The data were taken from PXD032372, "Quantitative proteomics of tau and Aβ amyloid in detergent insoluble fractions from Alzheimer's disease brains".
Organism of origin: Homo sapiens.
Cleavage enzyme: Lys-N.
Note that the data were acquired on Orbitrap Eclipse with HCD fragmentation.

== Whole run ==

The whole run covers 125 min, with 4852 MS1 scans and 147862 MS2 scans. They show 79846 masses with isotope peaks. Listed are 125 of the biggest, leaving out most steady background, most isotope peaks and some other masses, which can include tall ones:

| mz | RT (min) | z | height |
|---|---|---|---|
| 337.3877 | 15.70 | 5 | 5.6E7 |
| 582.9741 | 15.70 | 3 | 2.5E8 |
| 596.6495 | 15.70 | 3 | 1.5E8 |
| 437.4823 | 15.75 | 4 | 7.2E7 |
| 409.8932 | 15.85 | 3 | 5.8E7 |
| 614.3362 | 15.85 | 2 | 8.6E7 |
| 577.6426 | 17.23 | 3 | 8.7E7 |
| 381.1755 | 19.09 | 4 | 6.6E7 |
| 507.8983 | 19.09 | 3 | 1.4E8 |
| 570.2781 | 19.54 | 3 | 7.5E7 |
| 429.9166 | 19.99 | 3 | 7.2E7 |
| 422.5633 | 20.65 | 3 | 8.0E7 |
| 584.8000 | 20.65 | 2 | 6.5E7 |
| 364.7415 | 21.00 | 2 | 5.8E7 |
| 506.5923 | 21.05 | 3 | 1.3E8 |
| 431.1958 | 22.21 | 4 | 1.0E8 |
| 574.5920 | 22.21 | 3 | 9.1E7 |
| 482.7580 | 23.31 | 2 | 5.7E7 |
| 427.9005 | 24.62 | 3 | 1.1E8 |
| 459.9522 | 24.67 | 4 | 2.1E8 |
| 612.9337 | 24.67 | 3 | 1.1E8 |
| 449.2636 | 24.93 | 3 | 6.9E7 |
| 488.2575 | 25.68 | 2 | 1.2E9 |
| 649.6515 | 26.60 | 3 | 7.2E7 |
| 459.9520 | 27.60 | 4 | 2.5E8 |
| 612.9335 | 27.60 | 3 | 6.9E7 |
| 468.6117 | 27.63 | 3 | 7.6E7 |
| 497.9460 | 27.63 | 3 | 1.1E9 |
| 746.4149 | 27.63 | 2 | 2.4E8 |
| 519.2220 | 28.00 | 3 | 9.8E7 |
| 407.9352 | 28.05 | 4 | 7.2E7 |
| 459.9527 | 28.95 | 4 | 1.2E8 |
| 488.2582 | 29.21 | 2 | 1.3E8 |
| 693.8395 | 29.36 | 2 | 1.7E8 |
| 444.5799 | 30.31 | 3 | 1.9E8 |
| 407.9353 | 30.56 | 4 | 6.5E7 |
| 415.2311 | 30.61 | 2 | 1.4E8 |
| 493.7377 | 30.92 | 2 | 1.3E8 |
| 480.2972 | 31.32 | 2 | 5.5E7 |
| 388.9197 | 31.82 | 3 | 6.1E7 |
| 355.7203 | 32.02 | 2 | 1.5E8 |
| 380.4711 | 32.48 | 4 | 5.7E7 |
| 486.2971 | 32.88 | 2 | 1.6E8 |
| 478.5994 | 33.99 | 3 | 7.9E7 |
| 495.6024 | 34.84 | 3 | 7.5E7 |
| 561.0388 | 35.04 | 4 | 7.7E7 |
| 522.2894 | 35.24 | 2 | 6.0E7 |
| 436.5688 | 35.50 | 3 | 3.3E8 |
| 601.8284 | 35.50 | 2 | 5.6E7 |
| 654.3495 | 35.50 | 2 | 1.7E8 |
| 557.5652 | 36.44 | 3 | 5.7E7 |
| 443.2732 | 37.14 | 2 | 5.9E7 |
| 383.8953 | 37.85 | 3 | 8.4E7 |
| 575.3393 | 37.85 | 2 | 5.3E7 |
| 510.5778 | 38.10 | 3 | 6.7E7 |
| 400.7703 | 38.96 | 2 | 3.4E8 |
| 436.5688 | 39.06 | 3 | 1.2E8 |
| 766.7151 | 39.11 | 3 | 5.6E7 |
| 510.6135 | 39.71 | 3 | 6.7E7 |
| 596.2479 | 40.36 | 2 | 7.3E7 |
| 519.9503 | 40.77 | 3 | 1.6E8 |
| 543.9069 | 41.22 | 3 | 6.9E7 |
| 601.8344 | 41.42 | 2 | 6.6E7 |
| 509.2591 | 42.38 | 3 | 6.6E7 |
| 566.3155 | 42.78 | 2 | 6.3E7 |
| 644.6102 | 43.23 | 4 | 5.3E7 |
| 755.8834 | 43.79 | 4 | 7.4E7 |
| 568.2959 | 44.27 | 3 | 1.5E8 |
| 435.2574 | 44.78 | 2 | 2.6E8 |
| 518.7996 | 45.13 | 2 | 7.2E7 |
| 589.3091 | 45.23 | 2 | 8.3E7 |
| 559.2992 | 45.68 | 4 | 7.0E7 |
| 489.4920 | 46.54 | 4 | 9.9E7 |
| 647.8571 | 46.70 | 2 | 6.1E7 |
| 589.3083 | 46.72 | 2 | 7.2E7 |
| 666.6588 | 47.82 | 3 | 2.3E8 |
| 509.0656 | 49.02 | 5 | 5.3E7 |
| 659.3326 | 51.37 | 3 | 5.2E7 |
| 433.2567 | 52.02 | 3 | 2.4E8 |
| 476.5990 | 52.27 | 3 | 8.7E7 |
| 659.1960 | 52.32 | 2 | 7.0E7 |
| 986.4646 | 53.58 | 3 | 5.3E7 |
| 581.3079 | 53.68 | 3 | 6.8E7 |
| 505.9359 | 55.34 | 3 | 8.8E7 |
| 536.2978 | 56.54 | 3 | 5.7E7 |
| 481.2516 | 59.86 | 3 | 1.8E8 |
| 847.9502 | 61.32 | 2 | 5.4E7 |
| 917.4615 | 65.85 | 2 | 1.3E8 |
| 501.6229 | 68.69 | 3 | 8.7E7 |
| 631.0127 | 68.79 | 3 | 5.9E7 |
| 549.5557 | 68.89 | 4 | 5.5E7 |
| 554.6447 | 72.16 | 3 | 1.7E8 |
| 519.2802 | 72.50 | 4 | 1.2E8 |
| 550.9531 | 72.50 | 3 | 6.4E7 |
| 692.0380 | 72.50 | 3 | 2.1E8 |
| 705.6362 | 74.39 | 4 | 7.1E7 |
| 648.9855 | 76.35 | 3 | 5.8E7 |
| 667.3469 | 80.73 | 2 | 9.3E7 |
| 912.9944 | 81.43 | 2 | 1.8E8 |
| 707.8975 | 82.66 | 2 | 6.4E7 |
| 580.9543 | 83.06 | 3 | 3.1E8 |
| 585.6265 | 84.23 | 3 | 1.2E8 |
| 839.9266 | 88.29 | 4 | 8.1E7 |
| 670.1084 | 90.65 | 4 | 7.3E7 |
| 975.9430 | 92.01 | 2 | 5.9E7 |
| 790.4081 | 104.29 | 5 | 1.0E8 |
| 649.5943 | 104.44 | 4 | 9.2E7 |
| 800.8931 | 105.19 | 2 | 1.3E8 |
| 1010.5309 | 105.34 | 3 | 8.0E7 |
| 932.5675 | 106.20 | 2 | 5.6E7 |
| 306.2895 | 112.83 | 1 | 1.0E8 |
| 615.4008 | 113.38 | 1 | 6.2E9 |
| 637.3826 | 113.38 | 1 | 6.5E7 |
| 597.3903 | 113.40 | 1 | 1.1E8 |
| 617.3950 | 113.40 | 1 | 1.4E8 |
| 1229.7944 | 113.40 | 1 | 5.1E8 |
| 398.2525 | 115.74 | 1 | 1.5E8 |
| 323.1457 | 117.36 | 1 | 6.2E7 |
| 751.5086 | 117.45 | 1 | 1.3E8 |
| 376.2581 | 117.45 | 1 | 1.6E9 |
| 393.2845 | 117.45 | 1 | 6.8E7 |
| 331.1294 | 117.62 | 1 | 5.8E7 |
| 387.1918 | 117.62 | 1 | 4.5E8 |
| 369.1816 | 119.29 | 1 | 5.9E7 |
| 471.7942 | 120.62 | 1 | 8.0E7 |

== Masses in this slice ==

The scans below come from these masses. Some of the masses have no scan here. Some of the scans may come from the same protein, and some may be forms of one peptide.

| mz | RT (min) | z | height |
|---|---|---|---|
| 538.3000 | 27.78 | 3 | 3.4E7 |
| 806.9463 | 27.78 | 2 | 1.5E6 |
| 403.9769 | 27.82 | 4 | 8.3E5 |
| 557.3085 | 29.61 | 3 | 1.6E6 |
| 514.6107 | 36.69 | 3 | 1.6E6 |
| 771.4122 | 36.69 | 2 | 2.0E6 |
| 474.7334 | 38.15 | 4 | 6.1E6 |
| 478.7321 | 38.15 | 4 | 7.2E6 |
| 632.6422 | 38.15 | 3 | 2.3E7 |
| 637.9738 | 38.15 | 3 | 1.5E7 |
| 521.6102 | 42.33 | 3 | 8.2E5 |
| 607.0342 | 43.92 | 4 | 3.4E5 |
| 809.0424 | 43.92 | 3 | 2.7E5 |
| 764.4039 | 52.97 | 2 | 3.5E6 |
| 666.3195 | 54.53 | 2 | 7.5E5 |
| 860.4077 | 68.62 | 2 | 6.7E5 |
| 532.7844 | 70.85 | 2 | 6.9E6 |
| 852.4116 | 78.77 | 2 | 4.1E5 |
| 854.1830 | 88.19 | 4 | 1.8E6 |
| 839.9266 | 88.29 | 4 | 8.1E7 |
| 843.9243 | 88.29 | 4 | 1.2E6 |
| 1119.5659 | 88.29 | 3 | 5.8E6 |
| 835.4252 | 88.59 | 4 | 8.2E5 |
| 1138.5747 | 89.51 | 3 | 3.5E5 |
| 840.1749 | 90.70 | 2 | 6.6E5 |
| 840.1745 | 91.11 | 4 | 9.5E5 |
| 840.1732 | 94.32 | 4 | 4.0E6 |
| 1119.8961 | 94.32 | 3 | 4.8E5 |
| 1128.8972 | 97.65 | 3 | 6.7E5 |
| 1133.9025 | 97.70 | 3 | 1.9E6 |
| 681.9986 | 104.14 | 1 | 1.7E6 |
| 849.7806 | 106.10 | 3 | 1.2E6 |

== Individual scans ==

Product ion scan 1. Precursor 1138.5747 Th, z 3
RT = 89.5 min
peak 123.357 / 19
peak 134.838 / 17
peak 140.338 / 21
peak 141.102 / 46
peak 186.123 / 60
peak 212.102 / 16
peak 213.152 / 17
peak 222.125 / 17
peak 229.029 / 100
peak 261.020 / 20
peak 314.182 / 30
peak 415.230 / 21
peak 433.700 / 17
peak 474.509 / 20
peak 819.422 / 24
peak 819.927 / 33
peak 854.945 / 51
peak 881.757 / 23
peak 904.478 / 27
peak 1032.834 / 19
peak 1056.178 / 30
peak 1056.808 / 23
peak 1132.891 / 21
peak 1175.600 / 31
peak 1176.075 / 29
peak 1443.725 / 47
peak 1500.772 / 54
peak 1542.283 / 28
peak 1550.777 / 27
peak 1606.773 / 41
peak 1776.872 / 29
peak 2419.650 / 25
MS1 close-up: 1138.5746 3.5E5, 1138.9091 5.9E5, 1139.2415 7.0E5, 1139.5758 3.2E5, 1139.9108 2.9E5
Call: [+57.0215]-KQTIGNSC[+57.0215]GTIGLIHAVANNQDKLGFEDGSVL
Match confidence: speculative, 25%
Alternative assignments: K[+57.0215]QTIGNSC[+57.0215]GTIGLIHAVANNQDKLGFEDGSVL [speculative, 15%]; none of these [tentative, 60%]
Interpreted peaks (best match): b1 = 186.123; b2 = 314.182; b3 = 415.230; b15++ = 819.422; b15++ iso1 = 819.927; b16++ = 854.945; b17++ = 904.478; precursor-NH3+++ = 1132.891; y28++ = 1443.725; b14 = 1500.772; y30++ = 1550.777; y15 = 1606.773; y17 = 1776.872

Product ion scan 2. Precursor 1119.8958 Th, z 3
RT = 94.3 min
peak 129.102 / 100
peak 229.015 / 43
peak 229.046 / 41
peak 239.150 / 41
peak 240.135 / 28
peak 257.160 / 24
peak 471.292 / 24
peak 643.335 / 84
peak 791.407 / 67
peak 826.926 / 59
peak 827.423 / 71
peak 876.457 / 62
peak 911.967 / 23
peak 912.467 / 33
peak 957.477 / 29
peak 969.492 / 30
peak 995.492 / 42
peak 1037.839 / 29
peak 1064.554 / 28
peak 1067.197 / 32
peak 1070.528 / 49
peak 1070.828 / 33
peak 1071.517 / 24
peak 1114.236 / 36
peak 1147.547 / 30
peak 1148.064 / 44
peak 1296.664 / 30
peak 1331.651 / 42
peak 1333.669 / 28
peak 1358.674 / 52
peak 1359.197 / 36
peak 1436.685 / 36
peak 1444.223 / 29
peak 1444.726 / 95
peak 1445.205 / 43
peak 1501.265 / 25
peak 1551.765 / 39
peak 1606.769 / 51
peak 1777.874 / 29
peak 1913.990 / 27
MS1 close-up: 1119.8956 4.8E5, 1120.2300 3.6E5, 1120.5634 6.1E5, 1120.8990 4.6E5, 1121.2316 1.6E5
Call: KQTIGN[+0.9840]SC[+57.0215]GTIGLIHAVANNQDKLGFEDGSVL
Match confidence: good, 85%
Alternative assignments: none of these [speculative, 15%]
Interpreted peaks: b2-H2O = 239.150; b2-NH3 = 240.135; b2 = 257.160; b4 = 471.292; b6 = 643.335; b15++ = 791.407; b16++ = 826.926; b16++ iso1 = 827.423; b17++ = 876.457; b18++ = 911.967; b18++ iso1 = 912.467; y18++ = 957.477; y10 = 1064.554; precursor-NH3+++ = 1114.236; b22++ = 1147.547; b25++ = 1296.664; b13 = 1331.651; y28++ = 1444.223; b14 = 1444.726; y15 = 1606.769

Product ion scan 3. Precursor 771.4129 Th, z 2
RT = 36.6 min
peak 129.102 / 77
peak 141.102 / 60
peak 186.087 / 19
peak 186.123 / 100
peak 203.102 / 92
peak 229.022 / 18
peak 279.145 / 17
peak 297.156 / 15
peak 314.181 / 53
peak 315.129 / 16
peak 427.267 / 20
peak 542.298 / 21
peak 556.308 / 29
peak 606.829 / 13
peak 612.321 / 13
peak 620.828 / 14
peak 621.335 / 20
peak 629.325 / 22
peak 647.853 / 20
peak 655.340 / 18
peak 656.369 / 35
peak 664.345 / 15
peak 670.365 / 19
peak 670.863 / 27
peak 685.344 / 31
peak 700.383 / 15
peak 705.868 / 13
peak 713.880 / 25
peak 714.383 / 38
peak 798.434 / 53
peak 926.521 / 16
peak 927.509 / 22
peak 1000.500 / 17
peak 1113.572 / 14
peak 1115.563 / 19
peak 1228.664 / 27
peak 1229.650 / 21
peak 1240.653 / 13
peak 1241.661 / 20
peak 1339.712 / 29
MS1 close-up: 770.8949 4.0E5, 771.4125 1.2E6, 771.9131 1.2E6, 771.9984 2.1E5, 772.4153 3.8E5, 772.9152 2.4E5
Call: [+57.0215]-KQIEELKGQEVSP
Match confidence: fair, 65%
Alternative assignments: K[+57.0215]QIEELKGQEVSP [speculative, 25%]; none of these [speculative, 10%]
Interpreted peaks (best match): int GQ = 186.087; b1 = 186.123; y2 = 203.102; b2-NH3 = 297.156; b2 = 314.181; int GQE = 315.129; b3 = 427.267; b4 = 556.308; b10-NH3++ = 612.321; b10++ = 620.828; b10++ iso1 = 621.335; b11++ = 670.365; b11++ iso1 = 670.863; b5 = 685.344; b12++ = 713.880; b12++ iso1 = 714.383; b6 = 798.434; b7 = 926.521; y10 = 1115.563; b10 = 1240.653; b11 = 1339.712

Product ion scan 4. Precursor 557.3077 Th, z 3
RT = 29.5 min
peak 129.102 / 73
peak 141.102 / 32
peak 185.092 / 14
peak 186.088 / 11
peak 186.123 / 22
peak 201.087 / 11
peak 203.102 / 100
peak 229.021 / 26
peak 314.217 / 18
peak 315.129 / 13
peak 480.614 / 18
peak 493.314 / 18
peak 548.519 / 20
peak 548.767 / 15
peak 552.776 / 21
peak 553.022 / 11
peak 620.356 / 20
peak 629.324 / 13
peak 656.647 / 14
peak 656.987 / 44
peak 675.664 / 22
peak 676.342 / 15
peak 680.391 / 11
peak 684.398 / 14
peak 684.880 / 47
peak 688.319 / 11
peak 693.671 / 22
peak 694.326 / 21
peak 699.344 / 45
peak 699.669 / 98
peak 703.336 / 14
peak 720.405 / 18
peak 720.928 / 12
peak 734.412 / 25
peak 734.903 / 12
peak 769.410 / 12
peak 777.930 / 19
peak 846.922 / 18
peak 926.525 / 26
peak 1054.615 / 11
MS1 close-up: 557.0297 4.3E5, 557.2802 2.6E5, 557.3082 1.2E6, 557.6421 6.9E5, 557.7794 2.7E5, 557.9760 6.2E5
Call: KK[+57.0215]QIEELKGQEVSP
Match confidence: speculative, 35%
Alternative assignments: [+57.0215]-KKQIEELKGQEVSP [speculative, 15%]; K[+57.0215]KQIEELKGQEVSP [speculative, 15%]; KKQIE[+57.0215]ELKGQEVSP [speculative, 5%]; none of these [speculative, 30%]
Interpreted peaks (best match): y2-H2O = 185.092; y2 = 203.102; b2 = 314.217; int GQE = 315.129; b10++ = 620.356; b5 = 684.398; b11++ = 684.880; b12++ = 734.412; b13-NH3++ = 769.410; b13++ = 777.930; b7 = 926.525; b8 = 1054.615

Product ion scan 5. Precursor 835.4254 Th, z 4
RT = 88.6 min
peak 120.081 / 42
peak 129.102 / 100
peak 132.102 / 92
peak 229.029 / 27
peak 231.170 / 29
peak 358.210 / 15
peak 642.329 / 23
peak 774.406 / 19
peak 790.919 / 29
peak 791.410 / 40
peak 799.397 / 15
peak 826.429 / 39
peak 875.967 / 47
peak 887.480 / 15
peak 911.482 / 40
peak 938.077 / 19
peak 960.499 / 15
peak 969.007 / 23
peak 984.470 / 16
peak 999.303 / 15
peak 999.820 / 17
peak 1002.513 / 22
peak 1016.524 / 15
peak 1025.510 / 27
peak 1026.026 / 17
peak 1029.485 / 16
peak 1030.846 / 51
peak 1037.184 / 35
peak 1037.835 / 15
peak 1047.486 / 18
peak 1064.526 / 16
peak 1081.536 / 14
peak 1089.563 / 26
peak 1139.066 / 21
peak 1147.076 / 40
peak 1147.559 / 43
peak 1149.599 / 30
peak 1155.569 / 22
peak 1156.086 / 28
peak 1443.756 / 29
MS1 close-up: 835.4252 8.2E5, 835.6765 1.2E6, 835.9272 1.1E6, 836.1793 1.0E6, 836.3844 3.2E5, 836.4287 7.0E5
Call: KQTIGNSC[+57.0215]GTIGLIHAVANNQDKLGFEDGS[-18.0106]VL
Match confidence: speculative, 15%
Alternative assignments: KQTIGNSC[+57.0215]GTIGLIHAVANNQDKLGFE[-18.0106]DGSVL [speculative, 15%]; KQTIGNSC[+57.0215]GTIGLIHAVANNQDKLGFED[-18.0106]GSVL [speculative, 5%]; none of these [fair, 65%]
Interpreted peaks (best match): b2-H2O++ = 120.081; y1 = 132.102; y2 = 231.170; b3 = 358.210; b15++ = 790.919; b16++ = 826.429; b17++ = 875.967; b18++ = 911.482; b20-H2O++ = 1016.524; b20++ = 1025.510; b10-H2O = 1029.485; b10 = 1047.486; y21-NH3++ = 1081.536; b21++ = 1089.563; b22++ = 1147.076; b14 = 1443.756

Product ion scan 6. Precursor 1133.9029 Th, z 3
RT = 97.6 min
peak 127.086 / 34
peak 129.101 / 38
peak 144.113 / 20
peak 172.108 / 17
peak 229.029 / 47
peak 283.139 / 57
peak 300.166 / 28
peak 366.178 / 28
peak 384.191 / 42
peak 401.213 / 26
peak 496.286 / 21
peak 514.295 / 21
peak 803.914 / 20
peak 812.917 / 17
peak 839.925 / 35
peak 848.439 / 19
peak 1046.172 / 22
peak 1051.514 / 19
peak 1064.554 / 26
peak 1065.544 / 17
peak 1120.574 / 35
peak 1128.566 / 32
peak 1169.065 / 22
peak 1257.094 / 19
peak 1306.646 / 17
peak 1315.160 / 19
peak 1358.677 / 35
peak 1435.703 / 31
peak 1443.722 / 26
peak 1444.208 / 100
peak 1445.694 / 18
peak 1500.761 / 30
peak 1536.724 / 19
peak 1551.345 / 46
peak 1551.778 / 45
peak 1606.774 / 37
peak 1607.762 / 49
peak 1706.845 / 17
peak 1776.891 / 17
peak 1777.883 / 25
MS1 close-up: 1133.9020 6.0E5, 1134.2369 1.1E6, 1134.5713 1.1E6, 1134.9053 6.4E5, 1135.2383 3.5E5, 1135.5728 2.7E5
Call: [+43.0058]-KQTIGNSC[+57.0215]GTIGLIHAVANNQDKLGFEDGSVL
Match confidence: speculative, 35%
Alternative assignments: none of these [fair, 65%]
Interpreted peaks: a1 = 144.113; b1 = 172.108; b2-NH3 = 283.139; b2 = 300.166; b3-NH3 = 384.191; b3 = 401.213; b4-H2O = 496.286; b4 = 514.295; b15-NH3++ = 803.914; y10 = 1064.554; y28++ = 1443.722; y15 = 1606.774; y17 = 1776.891; y17 iso1 = 1777.883

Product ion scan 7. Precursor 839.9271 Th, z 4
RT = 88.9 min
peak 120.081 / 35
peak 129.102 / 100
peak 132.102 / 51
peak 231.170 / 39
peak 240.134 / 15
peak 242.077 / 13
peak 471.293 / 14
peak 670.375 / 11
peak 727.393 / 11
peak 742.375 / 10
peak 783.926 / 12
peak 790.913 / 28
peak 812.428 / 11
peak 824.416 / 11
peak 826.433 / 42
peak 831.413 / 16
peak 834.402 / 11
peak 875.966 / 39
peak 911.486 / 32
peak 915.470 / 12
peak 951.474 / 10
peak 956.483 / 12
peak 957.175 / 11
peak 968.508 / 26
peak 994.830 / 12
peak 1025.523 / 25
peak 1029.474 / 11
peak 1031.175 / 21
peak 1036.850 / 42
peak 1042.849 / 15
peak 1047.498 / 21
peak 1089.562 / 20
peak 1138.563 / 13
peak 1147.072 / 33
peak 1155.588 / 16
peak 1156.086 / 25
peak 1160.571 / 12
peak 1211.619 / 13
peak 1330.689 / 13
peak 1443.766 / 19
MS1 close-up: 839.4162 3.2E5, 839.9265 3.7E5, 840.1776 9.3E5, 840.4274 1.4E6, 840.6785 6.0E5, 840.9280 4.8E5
Compared with scan 2, this peptide measures about 0.99 Da lighter. The peaks in common include that scan's b4. Moved by the same mass, divided by the ion's charge: scan 2's b13 to 1330.689, b14 to 1443.766, b15++ to 790.913, b16++ to 826.433, b17++ to 875.966.
Call: KQTIGNSC[+57.0215]GTIGLIHAVANNQDKLGFEDGSVL
Match confidence: firm, 99%
Interpreted peaks: b2-H2O++ = 120.081; y1 = 132.102; y2 = 231.170; b2-NH3 = 240.134; b4 = 471.293; b15++ = 790.913; b16++ = 826.433; b17++ = 875.966; b18++ = 911.486; b27+++ = 956.483; b19++ = 968.508; b28+++ = 994.830; b20++ = 1025.523; b10-H2O = 1029.474; b30+++ = 1042.849; b10 = 1047.498; b21++ = 1089.562; b22-NH3++ = 1138.563; b22++ = 1147.072; b11 = 1160.571; b13 = 1330.689; b14 = 1443.766

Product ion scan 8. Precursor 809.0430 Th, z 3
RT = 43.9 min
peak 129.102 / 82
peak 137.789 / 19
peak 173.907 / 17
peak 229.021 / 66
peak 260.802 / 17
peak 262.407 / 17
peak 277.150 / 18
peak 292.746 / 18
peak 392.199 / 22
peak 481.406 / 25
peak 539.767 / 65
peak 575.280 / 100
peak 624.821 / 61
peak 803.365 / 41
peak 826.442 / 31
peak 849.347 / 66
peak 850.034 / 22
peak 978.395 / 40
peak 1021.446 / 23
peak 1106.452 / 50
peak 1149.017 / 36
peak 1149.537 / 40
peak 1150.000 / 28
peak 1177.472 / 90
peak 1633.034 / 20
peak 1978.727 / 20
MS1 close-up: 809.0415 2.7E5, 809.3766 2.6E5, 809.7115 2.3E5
Call: KNEAIQAAHDAVAQEGQC[+57.0215]RVDD
Match confidence: good, 90%
Interpreted peaks: b10++ = 539.767; b11++ = 575.280; b12++ = 624.821; precursor-NH3+++ = 803.365; b8 = 826.442; y7 = 849.347; y8 = 978.395; y9 = 1106.452; y21++ = 1149.017

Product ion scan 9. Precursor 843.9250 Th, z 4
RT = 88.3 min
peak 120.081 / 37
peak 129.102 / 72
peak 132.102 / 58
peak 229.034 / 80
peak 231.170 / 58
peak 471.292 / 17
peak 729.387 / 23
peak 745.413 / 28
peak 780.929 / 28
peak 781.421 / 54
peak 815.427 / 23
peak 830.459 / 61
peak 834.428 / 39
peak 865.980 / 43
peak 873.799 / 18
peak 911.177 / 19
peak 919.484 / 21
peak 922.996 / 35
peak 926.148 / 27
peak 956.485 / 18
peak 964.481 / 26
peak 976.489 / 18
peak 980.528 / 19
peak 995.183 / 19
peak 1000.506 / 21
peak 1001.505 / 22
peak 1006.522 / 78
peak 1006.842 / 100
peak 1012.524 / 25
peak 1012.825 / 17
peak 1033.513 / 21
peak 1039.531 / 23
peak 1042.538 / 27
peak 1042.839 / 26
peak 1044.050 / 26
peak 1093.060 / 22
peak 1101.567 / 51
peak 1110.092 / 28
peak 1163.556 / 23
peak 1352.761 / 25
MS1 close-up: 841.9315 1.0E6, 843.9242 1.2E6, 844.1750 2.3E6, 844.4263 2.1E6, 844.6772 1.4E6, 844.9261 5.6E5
Call: KQTIGNSC[+57.0215]GTIGLIH[+15.9949]AVANNQDKLGFEDGSVL
Match confidence: speculative, 35%
Alternative assignments: none of these [fair, 65%]
Interpreted peaks: b2-H2O++ = 120.081; y1 = 132.102; y2 = 231.170; b4 = 471.292; b7 = 729.387; b16++ = 834.428; b18++ = 919.484; b19++ = 976.489; b20++ = 1033.513

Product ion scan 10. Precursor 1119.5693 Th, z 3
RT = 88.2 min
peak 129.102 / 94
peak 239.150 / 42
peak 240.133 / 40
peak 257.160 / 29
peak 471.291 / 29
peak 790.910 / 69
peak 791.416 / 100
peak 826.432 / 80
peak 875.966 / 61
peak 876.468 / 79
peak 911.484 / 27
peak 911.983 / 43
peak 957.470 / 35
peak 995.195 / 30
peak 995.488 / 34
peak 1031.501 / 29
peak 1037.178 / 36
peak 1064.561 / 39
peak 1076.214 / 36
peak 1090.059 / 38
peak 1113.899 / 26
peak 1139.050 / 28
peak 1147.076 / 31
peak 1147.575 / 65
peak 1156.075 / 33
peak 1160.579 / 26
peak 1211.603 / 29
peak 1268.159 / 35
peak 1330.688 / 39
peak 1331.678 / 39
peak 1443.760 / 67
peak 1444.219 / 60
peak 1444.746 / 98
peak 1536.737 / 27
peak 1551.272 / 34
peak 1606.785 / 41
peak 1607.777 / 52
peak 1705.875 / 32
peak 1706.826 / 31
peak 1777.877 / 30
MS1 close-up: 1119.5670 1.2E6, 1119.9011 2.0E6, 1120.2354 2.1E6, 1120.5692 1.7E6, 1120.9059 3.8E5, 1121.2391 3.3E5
The same neutral mass as scan 7, in a different charge state. Recurring here: that scan's b11, b13, b14, b15++, b16++, b17++, b18++ and b22++.
Call: KQTIGNSC[+57.0215]GTIGLIHAVANNQDKLGFEDGSVL
Match confidence: good, 90%
Interpreted peaks: b2-H2O = 239.150; b2-NH3 = 240.133; b2 = 257.160; b4 = 471.291; b15++ = 790.910; b15++ iso1 = 791.416; b16++ = 826.432; b17++ = 875.966; b17++ iso1 = 876.468; b18++ = 911.484; b18++ iso1 = 911.983; y18++ = 957.470; y10 = 1064.561; y21-H2O++ = 1090.059; precursor-NH3+++ = 1113.899; b22++ = 1147.076; b22++ iso1 = 1147.575; b11 = 1160.579; b13 = 1330.688; b14 = 1443.760; y15 = 1606.785; y15 iso1 = 1607.777

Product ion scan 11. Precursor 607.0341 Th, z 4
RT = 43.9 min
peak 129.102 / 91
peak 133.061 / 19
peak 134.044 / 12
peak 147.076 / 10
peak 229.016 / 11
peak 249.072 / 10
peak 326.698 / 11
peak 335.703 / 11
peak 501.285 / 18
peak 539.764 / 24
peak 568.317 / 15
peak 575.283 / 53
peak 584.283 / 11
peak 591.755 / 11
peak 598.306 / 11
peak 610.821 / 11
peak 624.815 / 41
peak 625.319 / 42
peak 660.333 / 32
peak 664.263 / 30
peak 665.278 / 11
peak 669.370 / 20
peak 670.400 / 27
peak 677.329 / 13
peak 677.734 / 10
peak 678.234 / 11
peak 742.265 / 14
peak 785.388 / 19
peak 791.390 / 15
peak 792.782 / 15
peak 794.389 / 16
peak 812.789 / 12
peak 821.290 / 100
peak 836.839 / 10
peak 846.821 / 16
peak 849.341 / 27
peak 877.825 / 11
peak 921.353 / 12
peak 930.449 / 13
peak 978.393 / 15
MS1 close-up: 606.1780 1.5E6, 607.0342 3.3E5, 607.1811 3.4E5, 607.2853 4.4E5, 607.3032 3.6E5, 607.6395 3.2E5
The same neutral mass as scan 8, at another charge and at about the same time. The peaks in common include that scan's b10++, b11++, b12++, y7 and y8.
Call: KNEAIQAAHDAVAQEGQC[+57.0215]RVDD
Match confidence: good, 90%
Interpreted peaks: y1 = 134.044; y2 = 249.072; b10++ = 539.764; b11++ = 575.283; b12++ = 624.815; b12++ iso1 = 625.319; b13++ = 660.333; y5 = 664.263; y7 = 849.341; y8 = 978.393
Probably co-isolated: KLC[+57.0215]VPAM[+15.9949]NVNDSVTKQ, 3+, precursor 607.31. Ions: y1 = 147.076; b4 = 501.285; b6 = 669.370; y7 = 791.390; b8 = 930.449

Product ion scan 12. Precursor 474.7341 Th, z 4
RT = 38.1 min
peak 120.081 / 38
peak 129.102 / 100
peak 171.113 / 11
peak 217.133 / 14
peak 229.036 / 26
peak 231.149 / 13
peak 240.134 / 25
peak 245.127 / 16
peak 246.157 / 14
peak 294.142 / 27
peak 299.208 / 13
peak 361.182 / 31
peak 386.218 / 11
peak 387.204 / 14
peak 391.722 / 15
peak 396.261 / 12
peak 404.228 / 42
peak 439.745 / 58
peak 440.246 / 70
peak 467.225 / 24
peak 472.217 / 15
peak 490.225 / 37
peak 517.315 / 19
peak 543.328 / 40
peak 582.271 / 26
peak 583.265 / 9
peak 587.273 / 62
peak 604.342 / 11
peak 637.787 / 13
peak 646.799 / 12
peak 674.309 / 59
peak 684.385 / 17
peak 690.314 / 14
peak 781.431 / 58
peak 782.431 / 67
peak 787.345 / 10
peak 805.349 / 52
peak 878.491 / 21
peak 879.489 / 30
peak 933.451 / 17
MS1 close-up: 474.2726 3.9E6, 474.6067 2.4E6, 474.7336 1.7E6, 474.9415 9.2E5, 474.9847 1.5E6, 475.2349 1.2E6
Call: KQFLSETEKMSPEDRA
Match confidence: firm, 99%
Interpreted peaks: b2-H2O++ = 120.081; b2-NH3 = 240.134; y2 = 246.157; y5++ = 294.142; y3 = 361.182; b3-H2O = 386.218; b3-NH3 = 387.204; b3 = 404.228; y8++ = 467.225; y4-H2O = 472.217; y4 = 490.225; b4 = 517.315; y10++ = 582.271; y5 = 587.273; b5 = 604.342; y11-H2O++ = 637.787; y11++ = 646.799; y6 = 674.309; y12++ = 690.314; y7-H2O = 787.345; y7 = 805.349; y8 = 933.451
Probably co-isolated: KAVPFPPSHRLTA, 3+, precursor 474.27. Ions: b3 = 299.208; b4 = 396.261; b5 = 543.328; y7 = 781.431

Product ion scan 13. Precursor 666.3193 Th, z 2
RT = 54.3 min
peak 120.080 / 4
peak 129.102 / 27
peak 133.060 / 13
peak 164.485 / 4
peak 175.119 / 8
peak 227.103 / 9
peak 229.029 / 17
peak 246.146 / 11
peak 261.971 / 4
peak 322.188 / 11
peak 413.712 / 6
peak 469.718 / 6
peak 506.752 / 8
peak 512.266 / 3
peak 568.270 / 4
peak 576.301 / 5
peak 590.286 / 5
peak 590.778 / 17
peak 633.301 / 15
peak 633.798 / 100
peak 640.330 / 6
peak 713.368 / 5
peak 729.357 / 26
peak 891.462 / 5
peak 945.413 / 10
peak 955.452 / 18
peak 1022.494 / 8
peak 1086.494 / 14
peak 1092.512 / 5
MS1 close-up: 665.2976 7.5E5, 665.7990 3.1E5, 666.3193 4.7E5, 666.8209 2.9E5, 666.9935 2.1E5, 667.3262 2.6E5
Call: KPM[+15.9949]EINPEMLN
Match confidence: firm, 99%
Interpreted peaks: y1 = 133.060; y2 = 246.146; b7++ = 413.712; b8-NH3++ = 469.718; b6 = 729.357; b8 = 955.452; b9-CH4SO = 1022.494; b9 = 1086.494

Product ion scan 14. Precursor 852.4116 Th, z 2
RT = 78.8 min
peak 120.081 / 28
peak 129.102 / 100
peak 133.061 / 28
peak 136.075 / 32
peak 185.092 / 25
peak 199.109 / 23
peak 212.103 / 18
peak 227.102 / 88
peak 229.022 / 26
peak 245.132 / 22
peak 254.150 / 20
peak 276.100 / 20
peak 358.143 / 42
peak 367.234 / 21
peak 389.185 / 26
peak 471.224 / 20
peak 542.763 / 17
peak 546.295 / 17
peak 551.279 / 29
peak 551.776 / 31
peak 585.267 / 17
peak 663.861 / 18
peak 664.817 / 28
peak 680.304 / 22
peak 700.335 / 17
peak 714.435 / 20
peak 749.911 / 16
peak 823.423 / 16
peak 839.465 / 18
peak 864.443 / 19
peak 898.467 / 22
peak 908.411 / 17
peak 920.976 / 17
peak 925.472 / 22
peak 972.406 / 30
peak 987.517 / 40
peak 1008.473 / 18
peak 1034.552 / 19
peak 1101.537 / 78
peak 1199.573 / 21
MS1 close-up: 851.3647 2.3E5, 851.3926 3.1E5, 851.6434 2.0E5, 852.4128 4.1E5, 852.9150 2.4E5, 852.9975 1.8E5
Call: M[+15.9949]QLKPMEINPEMLN
Match confidence: good, 90%
Interpreted peaks: y1 = 133.061; b2-CH4SO = 212.103; b2 = 276.100; int PME = 358.143; b3 = 389.185; int PMEI = 471.224; b9-NH3++ = 542.763; b9++ = 551.279; b9++ iso1 = 551.776; y5-H2O = 585.267; b8 = 987.517; b9 = 1101.537

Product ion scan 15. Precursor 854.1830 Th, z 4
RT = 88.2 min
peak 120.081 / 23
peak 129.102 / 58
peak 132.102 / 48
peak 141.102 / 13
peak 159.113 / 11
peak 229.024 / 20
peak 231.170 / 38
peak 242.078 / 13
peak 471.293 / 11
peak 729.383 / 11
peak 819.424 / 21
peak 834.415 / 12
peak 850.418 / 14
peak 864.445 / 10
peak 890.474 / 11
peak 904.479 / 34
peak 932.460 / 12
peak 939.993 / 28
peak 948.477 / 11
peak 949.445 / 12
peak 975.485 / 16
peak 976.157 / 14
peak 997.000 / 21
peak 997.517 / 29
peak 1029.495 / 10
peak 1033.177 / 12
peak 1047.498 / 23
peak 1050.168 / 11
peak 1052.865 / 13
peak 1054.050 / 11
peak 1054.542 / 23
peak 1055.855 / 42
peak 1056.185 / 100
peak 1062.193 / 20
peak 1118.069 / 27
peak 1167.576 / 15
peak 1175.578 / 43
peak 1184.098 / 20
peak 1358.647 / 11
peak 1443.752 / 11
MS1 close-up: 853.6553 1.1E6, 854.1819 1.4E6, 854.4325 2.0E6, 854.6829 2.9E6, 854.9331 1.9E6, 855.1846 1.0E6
Call: KQTIGNSC[+57.0215]GTIGLIH[+57.0215]AVANNQDKLGFEDGSVL
Match confidence: tentative, 40%
Alternative assignments: none of these [tentative, 60%]
Interpreted peaks: b2-H2O++ = 120.081; y1 = 132.102; y2 = 231.170; b4 = 471.293; b7 = 729.383; b15++ = 819.424; b24+++ = 864.445; b17++ = 904.479; b18++ = 939.993; b27+++ = 975.485; b19++ = 997.000; b10-H2O = 1029.495; b10 = 1047.498; b20++ = 1054.050; b21++ = 1118.069; b22++ = 1175.578; y22++ = 1184.098; b14 = 1443.752

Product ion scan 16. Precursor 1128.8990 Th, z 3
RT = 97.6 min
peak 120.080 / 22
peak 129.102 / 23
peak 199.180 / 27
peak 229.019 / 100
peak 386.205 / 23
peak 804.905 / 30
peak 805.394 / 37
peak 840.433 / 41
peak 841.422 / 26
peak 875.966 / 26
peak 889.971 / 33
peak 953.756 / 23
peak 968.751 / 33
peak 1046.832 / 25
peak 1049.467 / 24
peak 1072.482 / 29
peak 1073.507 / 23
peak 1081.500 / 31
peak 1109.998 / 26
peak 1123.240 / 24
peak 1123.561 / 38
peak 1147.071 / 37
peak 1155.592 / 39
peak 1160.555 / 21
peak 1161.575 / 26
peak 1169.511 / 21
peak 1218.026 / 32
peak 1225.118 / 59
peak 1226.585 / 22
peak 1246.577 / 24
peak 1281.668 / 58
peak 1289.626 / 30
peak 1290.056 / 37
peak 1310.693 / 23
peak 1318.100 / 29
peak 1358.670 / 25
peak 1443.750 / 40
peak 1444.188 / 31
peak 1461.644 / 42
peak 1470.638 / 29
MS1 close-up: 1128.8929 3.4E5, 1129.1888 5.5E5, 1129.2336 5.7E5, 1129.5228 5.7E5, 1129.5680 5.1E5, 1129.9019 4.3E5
Call: unidentified

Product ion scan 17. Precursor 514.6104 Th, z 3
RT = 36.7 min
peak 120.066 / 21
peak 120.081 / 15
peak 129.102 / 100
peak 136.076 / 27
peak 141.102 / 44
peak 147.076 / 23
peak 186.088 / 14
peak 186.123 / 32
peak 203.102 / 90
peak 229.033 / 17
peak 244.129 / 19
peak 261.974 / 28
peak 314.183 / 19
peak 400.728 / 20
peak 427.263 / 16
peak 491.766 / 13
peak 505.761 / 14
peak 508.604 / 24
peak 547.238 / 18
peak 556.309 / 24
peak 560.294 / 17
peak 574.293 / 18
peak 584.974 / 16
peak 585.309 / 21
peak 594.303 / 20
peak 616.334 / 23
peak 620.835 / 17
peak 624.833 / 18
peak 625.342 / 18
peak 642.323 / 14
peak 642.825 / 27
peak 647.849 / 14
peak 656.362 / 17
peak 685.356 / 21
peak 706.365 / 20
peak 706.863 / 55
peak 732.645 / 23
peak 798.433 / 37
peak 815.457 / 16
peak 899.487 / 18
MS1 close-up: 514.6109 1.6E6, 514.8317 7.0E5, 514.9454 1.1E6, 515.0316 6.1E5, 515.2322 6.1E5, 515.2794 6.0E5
Call: [+57.0215]-KQIEELKGQEVSP
Match confidence: tentative, 60%
Alternative assignments: K[+57.0215]QIEELKGQEVSP [speculative, 20%]; none of these [speculative, 20%]
Interpreted peaks (best match): b1 = 186.123; y2 = 203.102; b2 = 314.183; b3 = 427.263; precursor-H2O+++ = 508.604; b4 = 556.309; b10++ = 620.835; b5 = 685.356; b6 = 798.433

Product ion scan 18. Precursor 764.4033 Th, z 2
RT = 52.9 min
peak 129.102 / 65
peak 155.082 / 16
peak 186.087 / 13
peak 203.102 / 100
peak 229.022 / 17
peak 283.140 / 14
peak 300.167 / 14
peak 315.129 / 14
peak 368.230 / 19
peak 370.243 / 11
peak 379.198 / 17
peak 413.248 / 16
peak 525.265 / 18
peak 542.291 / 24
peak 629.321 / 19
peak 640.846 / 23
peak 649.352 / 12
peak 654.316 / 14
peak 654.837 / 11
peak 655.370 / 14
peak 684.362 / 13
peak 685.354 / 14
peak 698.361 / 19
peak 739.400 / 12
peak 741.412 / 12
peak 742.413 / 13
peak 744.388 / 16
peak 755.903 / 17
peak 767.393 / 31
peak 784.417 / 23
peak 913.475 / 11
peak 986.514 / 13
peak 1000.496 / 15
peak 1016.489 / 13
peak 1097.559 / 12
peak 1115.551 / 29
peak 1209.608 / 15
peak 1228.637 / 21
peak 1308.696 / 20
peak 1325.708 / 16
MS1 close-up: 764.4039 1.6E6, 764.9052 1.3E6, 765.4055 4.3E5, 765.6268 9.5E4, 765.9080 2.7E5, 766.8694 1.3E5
Call: K[+43.0058]QIEELKGQEVSP
Match confidence: speculative, 20%
Alternative assignments: [+43.0058]-KQIEELKGQEVSP [speculative, 15%]; none of these [fair, 65%]
Interpreted peaks (best match): int GQ = 186.087; y2 = 203.102; b2-NH3 = 283.140; b2 = 300.167; int GQE = 315.129; b3 = 413.248; b4-NH3 = 525.265; b4 = 542.291; b11-NH3++ = 654.837; b12-NH3++ = 698.361; y7 = 744.388; b6-NH3 = 767.393; b6 = 784.417; y9 = 986.514; y10 = 1115.551; b10-NH3 = 1209.608; y11 = 1228.637; b11 = 1325.708

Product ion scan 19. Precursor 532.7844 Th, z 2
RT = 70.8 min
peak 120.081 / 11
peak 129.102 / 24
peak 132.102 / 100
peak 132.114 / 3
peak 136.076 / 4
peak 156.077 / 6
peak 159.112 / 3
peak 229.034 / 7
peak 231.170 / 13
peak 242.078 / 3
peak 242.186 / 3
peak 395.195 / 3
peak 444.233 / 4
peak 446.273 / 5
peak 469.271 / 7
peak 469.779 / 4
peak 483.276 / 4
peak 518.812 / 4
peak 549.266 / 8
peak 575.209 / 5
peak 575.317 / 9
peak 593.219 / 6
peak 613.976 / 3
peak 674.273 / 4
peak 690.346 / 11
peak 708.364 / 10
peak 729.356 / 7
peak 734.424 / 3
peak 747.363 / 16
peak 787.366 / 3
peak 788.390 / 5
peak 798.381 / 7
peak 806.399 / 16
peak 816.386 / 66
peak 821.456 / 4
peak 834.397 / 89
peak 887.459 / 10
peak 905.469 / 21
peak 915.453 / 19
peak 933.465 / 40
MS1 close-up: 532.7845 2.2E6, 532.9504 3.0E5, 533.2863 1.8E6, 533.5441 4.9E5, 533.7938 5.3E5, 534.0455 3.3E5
Call: KLGFEDGSVL
Match confidence: firm, 99%
Interpreted peaks: Imm-F = 120.081; y1 = 132.102; y2 = 231.170; b2 = 242.186; b4 = 446.273; b5 = 575.317; b6 = 690.346; b7-H2O = 729.356; b7 = 747.363; a8 = 806.399; b8-H2O = 816.386; b8 = 834.397; a9 = 905.469; b9-H2O = 915.453; b9 = 933.465

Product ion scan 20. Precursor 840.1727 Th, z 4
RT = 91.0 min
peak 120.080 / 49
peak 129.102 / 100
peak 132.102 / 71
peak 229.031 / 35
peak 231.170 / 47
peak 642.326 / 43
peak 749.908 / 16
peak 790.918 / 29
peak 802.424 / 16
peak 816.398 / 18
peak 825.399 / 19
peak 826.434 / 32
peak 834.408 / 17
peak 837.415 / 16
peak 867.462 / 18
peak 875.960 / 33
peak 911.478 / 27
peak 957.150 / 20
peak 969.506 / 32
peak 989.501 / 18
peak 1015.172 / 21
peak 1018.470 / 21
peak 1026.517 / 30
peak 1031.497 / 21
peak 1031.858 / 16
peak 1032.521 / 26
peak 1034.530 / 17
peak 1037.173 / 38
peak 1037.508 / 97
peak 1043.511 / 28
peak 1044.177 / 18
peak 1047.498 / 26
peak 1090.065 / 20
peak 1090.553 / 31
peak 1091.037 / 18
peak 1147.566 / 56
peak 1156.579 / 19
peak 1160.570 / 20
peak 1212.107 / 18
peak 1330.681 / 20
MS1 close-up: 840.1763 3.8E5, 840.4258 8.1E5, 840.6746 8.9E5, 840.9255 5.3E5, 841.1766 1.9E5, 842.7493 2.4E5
Call: KQTIGNSC[+57.0215]GTIGLIHAVAN[+0.9840]NQDKLGFEDGSVL
Match confidence: tentative, 40%
Alternative assignments: KQTIGNSC[+57.0215]GTIGLIHAVANN[+0.9840]QDKLGFEDGSVL [speculative, 35%]; KQTIGNSC[+57.0215]GTIGLIHAVANNQ[+0.9840]DKLGFEDGSVL [speculative, 10%]
Interpreted peaks (best match): b2-H2O++ = 120.080; y1 = 132.102; y2 = 231.170; b15++ = 790.918; b16++ = 826.434; b17-NH3++ = 867.462; b17++ = 875.960; b18++ = 911.478; y30+++ = 1034.530; b10 = 1047.498; b21++ = 1090.065; y21-H2O++ = 1090.553; y21-NH3++ = 1091.037; b22++ = 1147.566; b11 = 1160.570; b13 = 1330.681

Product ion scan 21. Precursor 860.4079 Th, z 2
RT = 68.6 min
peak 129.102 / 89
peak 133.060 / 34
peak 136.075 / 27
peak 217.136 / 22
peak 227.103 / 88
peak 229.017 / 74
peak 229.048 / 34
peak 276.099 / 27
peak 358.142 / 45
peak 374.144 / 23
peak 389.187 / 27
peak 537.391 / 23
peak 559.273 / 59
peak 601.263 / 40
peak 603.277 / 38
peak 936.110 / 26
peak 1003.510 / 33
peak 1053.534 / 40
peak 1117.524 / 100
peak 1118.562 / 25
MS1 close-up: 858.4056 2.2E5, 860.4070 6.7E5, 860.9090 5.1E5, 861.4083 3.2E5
Relative to scan 14, this peptide measures about 15.99 Da heavier. Shared peaks include scan 14's b2, b3 and y1. Shifted by that mass, divided by the ion's charge: that scan's b8 to 1003.510, b9 to 1117.524, b9++ to 559.273.
Call: M[+15.9949]QLKPM[+15.9949]EINPEMLN
Match confidence: good, 90%
Interpreted peaks: y1 = 133.060; b2 = 276.099; int PEM = 358.142; b3 = 389.187; b9++ = 559.273; int PM[+15.9949]EIN = 601.263; y5 = 603.277; b8 = 1003.510; b9-CH4SO = 1053.534; b9 = 1117.524

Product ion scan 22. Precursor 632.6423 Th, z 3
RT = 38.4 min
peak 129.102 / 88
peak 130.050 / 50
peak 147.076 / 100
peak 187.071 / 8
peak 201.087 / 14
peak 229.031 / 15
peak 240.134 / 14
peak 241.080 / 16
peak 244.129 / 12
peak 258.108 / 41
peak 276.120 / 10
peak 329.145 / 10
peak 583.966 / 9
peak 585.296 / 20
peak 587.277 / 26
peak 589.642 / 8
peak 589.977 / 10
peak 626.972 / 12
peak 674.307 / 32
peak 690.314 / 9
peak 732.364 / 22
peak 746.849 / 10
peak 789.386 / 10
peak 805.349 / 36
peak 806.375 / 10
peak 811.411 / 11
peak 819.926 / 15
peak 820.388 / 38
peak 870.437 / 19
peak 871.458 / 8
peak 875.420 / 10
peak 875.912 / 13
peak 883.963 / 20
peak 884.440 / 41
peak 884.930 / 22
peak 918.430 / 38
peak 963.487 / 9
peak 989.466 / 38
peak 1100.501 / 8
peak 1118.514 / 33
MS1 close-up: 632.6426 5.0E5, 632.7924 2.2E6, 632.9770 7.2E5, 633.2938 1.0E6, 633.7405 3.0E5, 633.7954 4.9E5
The same neutral mass as scan 12, at another charge and at about the same time. Shared peaks include that scan's y5, y6, y7 and y12++.
Call: KQFLSETEKMSPEDRA
Match confidence: good, 90%
Interpreted peaks: b2-NH3 = 240.134; y6-NH3++ = 329.145; y5 = 587.277; precursor-NH3+++ = 626.972; y6 = 674.307; y12++ = 690.314; y13++ = 746.849; y7 = 805.349; y14++ = 820.388; y15-H2O++ = 875.420; y15-NH3++ = 875.912; b8 = 963.487
Probably co-isolated: KQNDVFGEAEQ, 2+, precursor 632.79. Ions: y1 = 147.076; y2 = 276.120; b5 = 585.296; b6 = 732.364; b7 = 789.386; b8 = 918.430; b9 = 989.466; b10 = 1118.514

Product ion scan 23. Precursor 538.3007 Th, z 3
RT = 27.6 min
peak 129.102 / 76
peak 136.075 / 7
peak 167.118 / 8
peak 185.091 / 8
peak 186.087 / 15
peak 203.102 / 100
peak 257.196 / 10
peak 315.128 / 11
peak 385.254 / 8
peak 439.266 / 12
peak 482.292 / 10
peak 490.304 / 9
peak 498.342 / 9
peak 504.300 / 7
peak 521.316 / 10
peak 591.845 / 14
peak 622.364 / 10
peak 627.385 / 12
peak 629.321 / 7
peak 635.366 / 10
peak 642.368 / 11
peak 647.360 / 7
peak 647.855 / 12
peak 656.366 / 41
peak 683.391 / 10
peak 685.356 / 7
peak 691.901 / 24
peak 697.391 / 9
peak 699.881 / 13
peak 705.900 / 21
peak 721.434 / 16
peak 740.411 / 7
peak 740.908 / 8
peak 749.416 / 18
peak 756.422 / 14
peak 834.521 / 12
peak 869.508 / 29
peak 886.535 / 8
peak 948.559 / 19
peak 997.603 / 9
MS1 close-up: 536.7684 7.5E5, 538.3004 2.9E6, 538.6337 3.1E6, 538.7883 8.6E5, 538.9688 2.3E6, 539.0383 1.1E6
Call: KKQIEELKGQEVSP
Match confidence: firm, 99%
Interpreted peaks: b2++ = 129.102; y2-H2O = 185.091; int GQ = 186.087; y2 = 203.102; b2 = 257.196; int GQE = 315.128; b3 = 385.254; b8-H2O++ = 490.304; b4 = 498.342; b10++ = 591.845; b5 = 627.385; b11-H2O++ = 647.360; b11-NH3++ = 647.855; b11++ = 656.366; b12-NH3++ = 697.391; b12++ = 705.900; b13-H2O++ = 740.411; b13-NH3++ = 740.908; b13++ = 749.416; b6 = 756.422; b7 = 869.508; b8 = 997.603

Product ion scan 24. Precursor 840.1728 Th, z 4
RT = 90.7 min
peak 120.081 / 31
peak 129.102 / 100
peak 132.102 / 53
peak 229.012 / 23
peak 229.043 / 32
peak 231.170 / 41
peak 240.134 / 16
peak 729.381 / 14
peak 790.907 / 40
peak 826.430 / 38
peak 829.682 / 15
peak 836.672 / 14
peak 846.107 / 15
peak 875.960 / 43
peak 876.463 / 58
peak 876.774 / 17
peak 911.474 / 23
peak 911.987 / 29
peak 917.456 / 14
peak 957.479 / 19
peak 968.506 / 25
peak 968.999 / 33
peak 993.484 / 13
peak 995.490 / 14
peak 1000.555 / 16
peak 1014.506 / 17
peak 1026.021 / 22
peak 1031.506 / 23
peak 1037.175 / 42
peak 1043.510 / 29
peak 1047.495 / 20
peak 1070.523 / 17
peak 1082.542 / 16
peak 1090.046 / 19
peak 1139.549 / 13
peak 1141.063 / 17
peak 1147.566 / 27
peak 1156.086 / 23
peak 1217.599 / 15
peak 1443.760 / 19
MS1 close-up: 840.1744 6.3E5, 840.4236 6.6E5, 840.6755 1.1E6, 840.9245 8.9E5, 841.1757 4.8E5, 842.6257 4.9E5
Call: KQTIGNSC[+57.0215]GTIGLIHAVANN[+0.9840]QDKLGFEDGSVL
Match confidence: tentative, 50%
Alternative assignments: KQTIGNSC[+57.0215]GTIGLIHAVAN[+0.9840]NQDKLGFEDGSVL [speculative, 35%]; none of these [speculative, 15%]
Interpreted peaks (best match): b2-H2O++ = 120.081; y1 = 132.102; y2 = 231.170; b2-NH3 = 240.134; b7 = 729.381; b15++ = 790.907; b16++ = 826.430; b17++ = 875.960; b17++ iso1 = 876.463; b18++ = 911.474; b19++ = 968.506; y19++ = 1014.506; b20++ = 1026.021; b10 = 1047.495; b21++ = 1090.046; b22++ = 1147.566; y22++ = 1156.086; b12 = 1217.599; b14 = 1443.760

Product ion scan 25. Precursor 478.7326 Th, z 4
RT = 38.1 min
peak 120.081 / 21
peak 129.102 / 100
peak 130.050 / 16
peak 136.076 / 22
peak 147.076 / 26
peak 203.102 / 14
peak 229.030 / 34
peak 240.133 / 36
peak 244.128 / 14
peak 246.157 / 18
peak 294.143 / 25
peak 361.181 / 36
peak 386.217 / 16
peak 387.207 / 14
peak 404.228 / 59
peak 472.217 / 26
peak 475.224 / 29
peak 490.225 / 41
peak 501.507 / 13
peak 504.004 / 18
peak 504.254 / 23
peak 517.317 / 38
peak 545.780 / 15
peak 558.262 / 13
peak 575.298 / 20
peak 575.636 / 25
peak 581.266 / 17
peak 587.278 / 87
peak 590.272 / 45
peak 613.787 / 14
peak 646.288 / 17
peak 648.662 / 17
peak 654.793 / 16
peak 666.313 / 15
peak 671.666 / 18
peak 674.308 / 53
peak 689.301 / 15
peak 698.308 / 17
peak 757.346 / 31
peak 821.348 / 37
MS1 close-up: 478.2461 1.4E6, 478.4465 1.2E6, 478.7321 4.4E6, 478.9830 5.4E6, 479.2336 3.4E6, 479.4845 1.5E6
Compared with scan 12, this peptide measures about 15.99 Da heavier. The peaks in common include that scan's b3, b4, y2, y3, y4, y5, y5++ and y6. Moved by the same mass, divided by the ion's charge: scan 12's y7 to 821.348, y8++ to 475.224, y10++ to 590.272, y11++ to 654.793, y12++ to 698.308.
Call: KQFLSETEKM[+15.9949]SPEDRA
Match confidence: firm, 99%
Interpreted peaks: b2-H2O++ = 120.081; b2-NH3 = 240.133; y2 = 246.157; y5++ = 294.143; y3 = 361.181; b3-H2O = 386.217; b3-NH3 = 387.207; b3 = 404.228; y4-H2O = 472.217; y8++ = 475.224; y4 = 490.225; b4 = 517.317; y10-H2O++ = 581.266; y5 = 587.278; y10++ = 590.272; y11-NH3++ = 646.288; y11++ = 654.793; y6 = 674.308; y12-H2O++ = 689.301; y12++ = 698.308; y7-CH4SO = 757.346; y7 = 821.348

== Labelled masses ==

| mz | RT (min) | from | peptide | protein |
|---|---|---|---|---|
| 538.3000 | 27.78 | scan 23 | KKQIEELKGQEVSP | UCHL1 |
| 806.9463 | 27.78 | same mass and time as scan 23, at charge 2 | KKQIEELKGQEVSP | UCHL1 |
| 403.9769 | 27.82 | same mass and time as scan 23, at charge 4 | KKQIEELKGQEVSP | UCHL1 |
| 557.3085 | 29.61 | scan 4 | KK[+57.0215]QIEELKGQEVSP (only a guess) | UCHL1, if the peptide is right |
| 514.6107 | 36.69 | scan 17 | [+57.0215]-KQIEELKGQEVSP (site uncertain) | UCHL1 |
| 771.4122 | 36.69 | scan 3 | [+57.0215]-KQIEELKGQEVSP (site uncertain) | UCHL1 |
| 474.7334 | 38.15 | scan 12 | KQFLSETEKMSPEDRA | UCHL1 |
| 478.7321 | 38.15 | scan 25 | KQFLSETEKM[+15.9949]SPEDRA | UCHL1 |
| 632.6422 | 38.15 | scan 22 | KQFLSETEKMSPEDRA | UCHL1 |
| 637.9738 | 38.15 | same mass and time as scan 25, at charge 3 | KQFLSETEKM[+15.9949]SPEDRA | UCHL1 |
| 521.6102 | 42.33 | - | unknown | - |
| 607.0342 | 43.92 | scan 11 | KNEAIQAAHDAVAQEGQC[+57.0215]RVDD | UCHL1 |
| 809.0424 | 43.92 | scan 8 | KNEAIQAAHDAVAQEGQC[+57.0215]RVDD | UCHL1 |
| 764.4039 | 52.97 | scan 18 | K[+43.0058]QIEELKGQEVSP (only a guess) | UCHL1, if the peptide is right |
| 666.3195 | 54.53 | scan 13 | KPM[+15.9949]EINPEMLN | UCHL1 |
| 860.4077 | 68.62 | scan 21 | M[+15.9949]QLKPM[+15.9949]EINPEMLN | UCHL1 |
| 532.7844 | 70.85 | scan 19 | KLGFEDGSVL | UCHL1 |
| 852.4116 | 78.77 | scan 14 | M[+15.9949]QLKPMEINPEMLN | UCHL1 |
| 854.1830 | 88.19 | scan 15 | KQTIGNSC[+57.0215]GTIGLIH[+57.0215]AVANNQDKLGFEDGSVL (only a guess) | UCHL1, if the peptide is right |
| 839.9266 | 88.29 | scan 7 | KQTIGNSC[+57.0215]GTIGLIHAVANNQDKLGFEDGSVL | UCHL1 |
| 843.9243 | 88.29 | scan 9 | KQTIGNSC[+57.0215]GTIGLIH[+15.9949]AVANNQDKLGFEDGSVL (only a guess) | UCHL1, if the peptide is right |
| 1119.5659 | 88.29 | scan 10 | KQTIGNSC[+57.0215]GTIGLIHAVANNQDKLGFEDGSVL | UCHL1 |
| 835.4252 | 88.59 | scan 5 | KQTIGNSC[+57.0215]GTIGLIHAVANNQDKLGFEDGS[-18.0106]VL (only a guess) | UCHL1, if the peptide is right |
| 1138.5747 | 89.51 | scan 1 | [+57.0215]-KQTIGNSC[+57.0215]GTIGLIHAVANNQDKLGFEDGSVL (only a guess) | UCHL1, if the peptide is right |
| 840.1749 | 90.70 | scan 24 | KQTIGNSC[+57.0215]GTIGLIHAVANN[+0.9840]QDKLGFEDGSVL (site uncertain) | UCHL1 |
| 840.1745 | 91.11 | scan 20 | KQTIGNSC[+57.0215]GTIGLIHAVAN[+0.9840]NQDKLGFEDGSVL (site uncertain) | UCHL1 |
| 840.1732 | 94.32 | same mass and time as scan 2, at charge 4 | KQTIGN[+0.9840]SC[+57.0215]GTIGLIHAVANNQDKLGFEDGSVL | UCHL1 |
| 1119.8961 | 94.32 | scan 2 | KQTIGN[+0.9840]SC[+57.0215]GTIGLIHAVANNQDKLGFEDGSVL | UCHL1 |
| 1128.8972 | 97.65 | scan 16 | unknown | - |
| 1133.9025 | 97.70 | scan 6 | [+43.0058]-KQTIGNSC[+57.0215]GTIGLIHAVANNQDKLGFEDGSVL (only a guess) | UCHL1, if the peptide is right |
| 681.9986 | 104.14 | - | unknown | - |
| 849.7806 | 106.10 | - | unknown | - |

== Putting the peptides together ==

- Scans 2, 3, 7, 8, 10, 11, 12, 13, 14, 17, 19, 20, 21, 22, 23, 24 and 25: 8 peptides of Ubiquitin carboxyl-terminal hydrolase isozyme L1 (UCHL1, P09936). These scans cover residues 1-14, 64-77, 83-130 and 135-156 of its 223 residues. Scans 1, 4, 5, 6, 9, 15 and 18 may belong here too.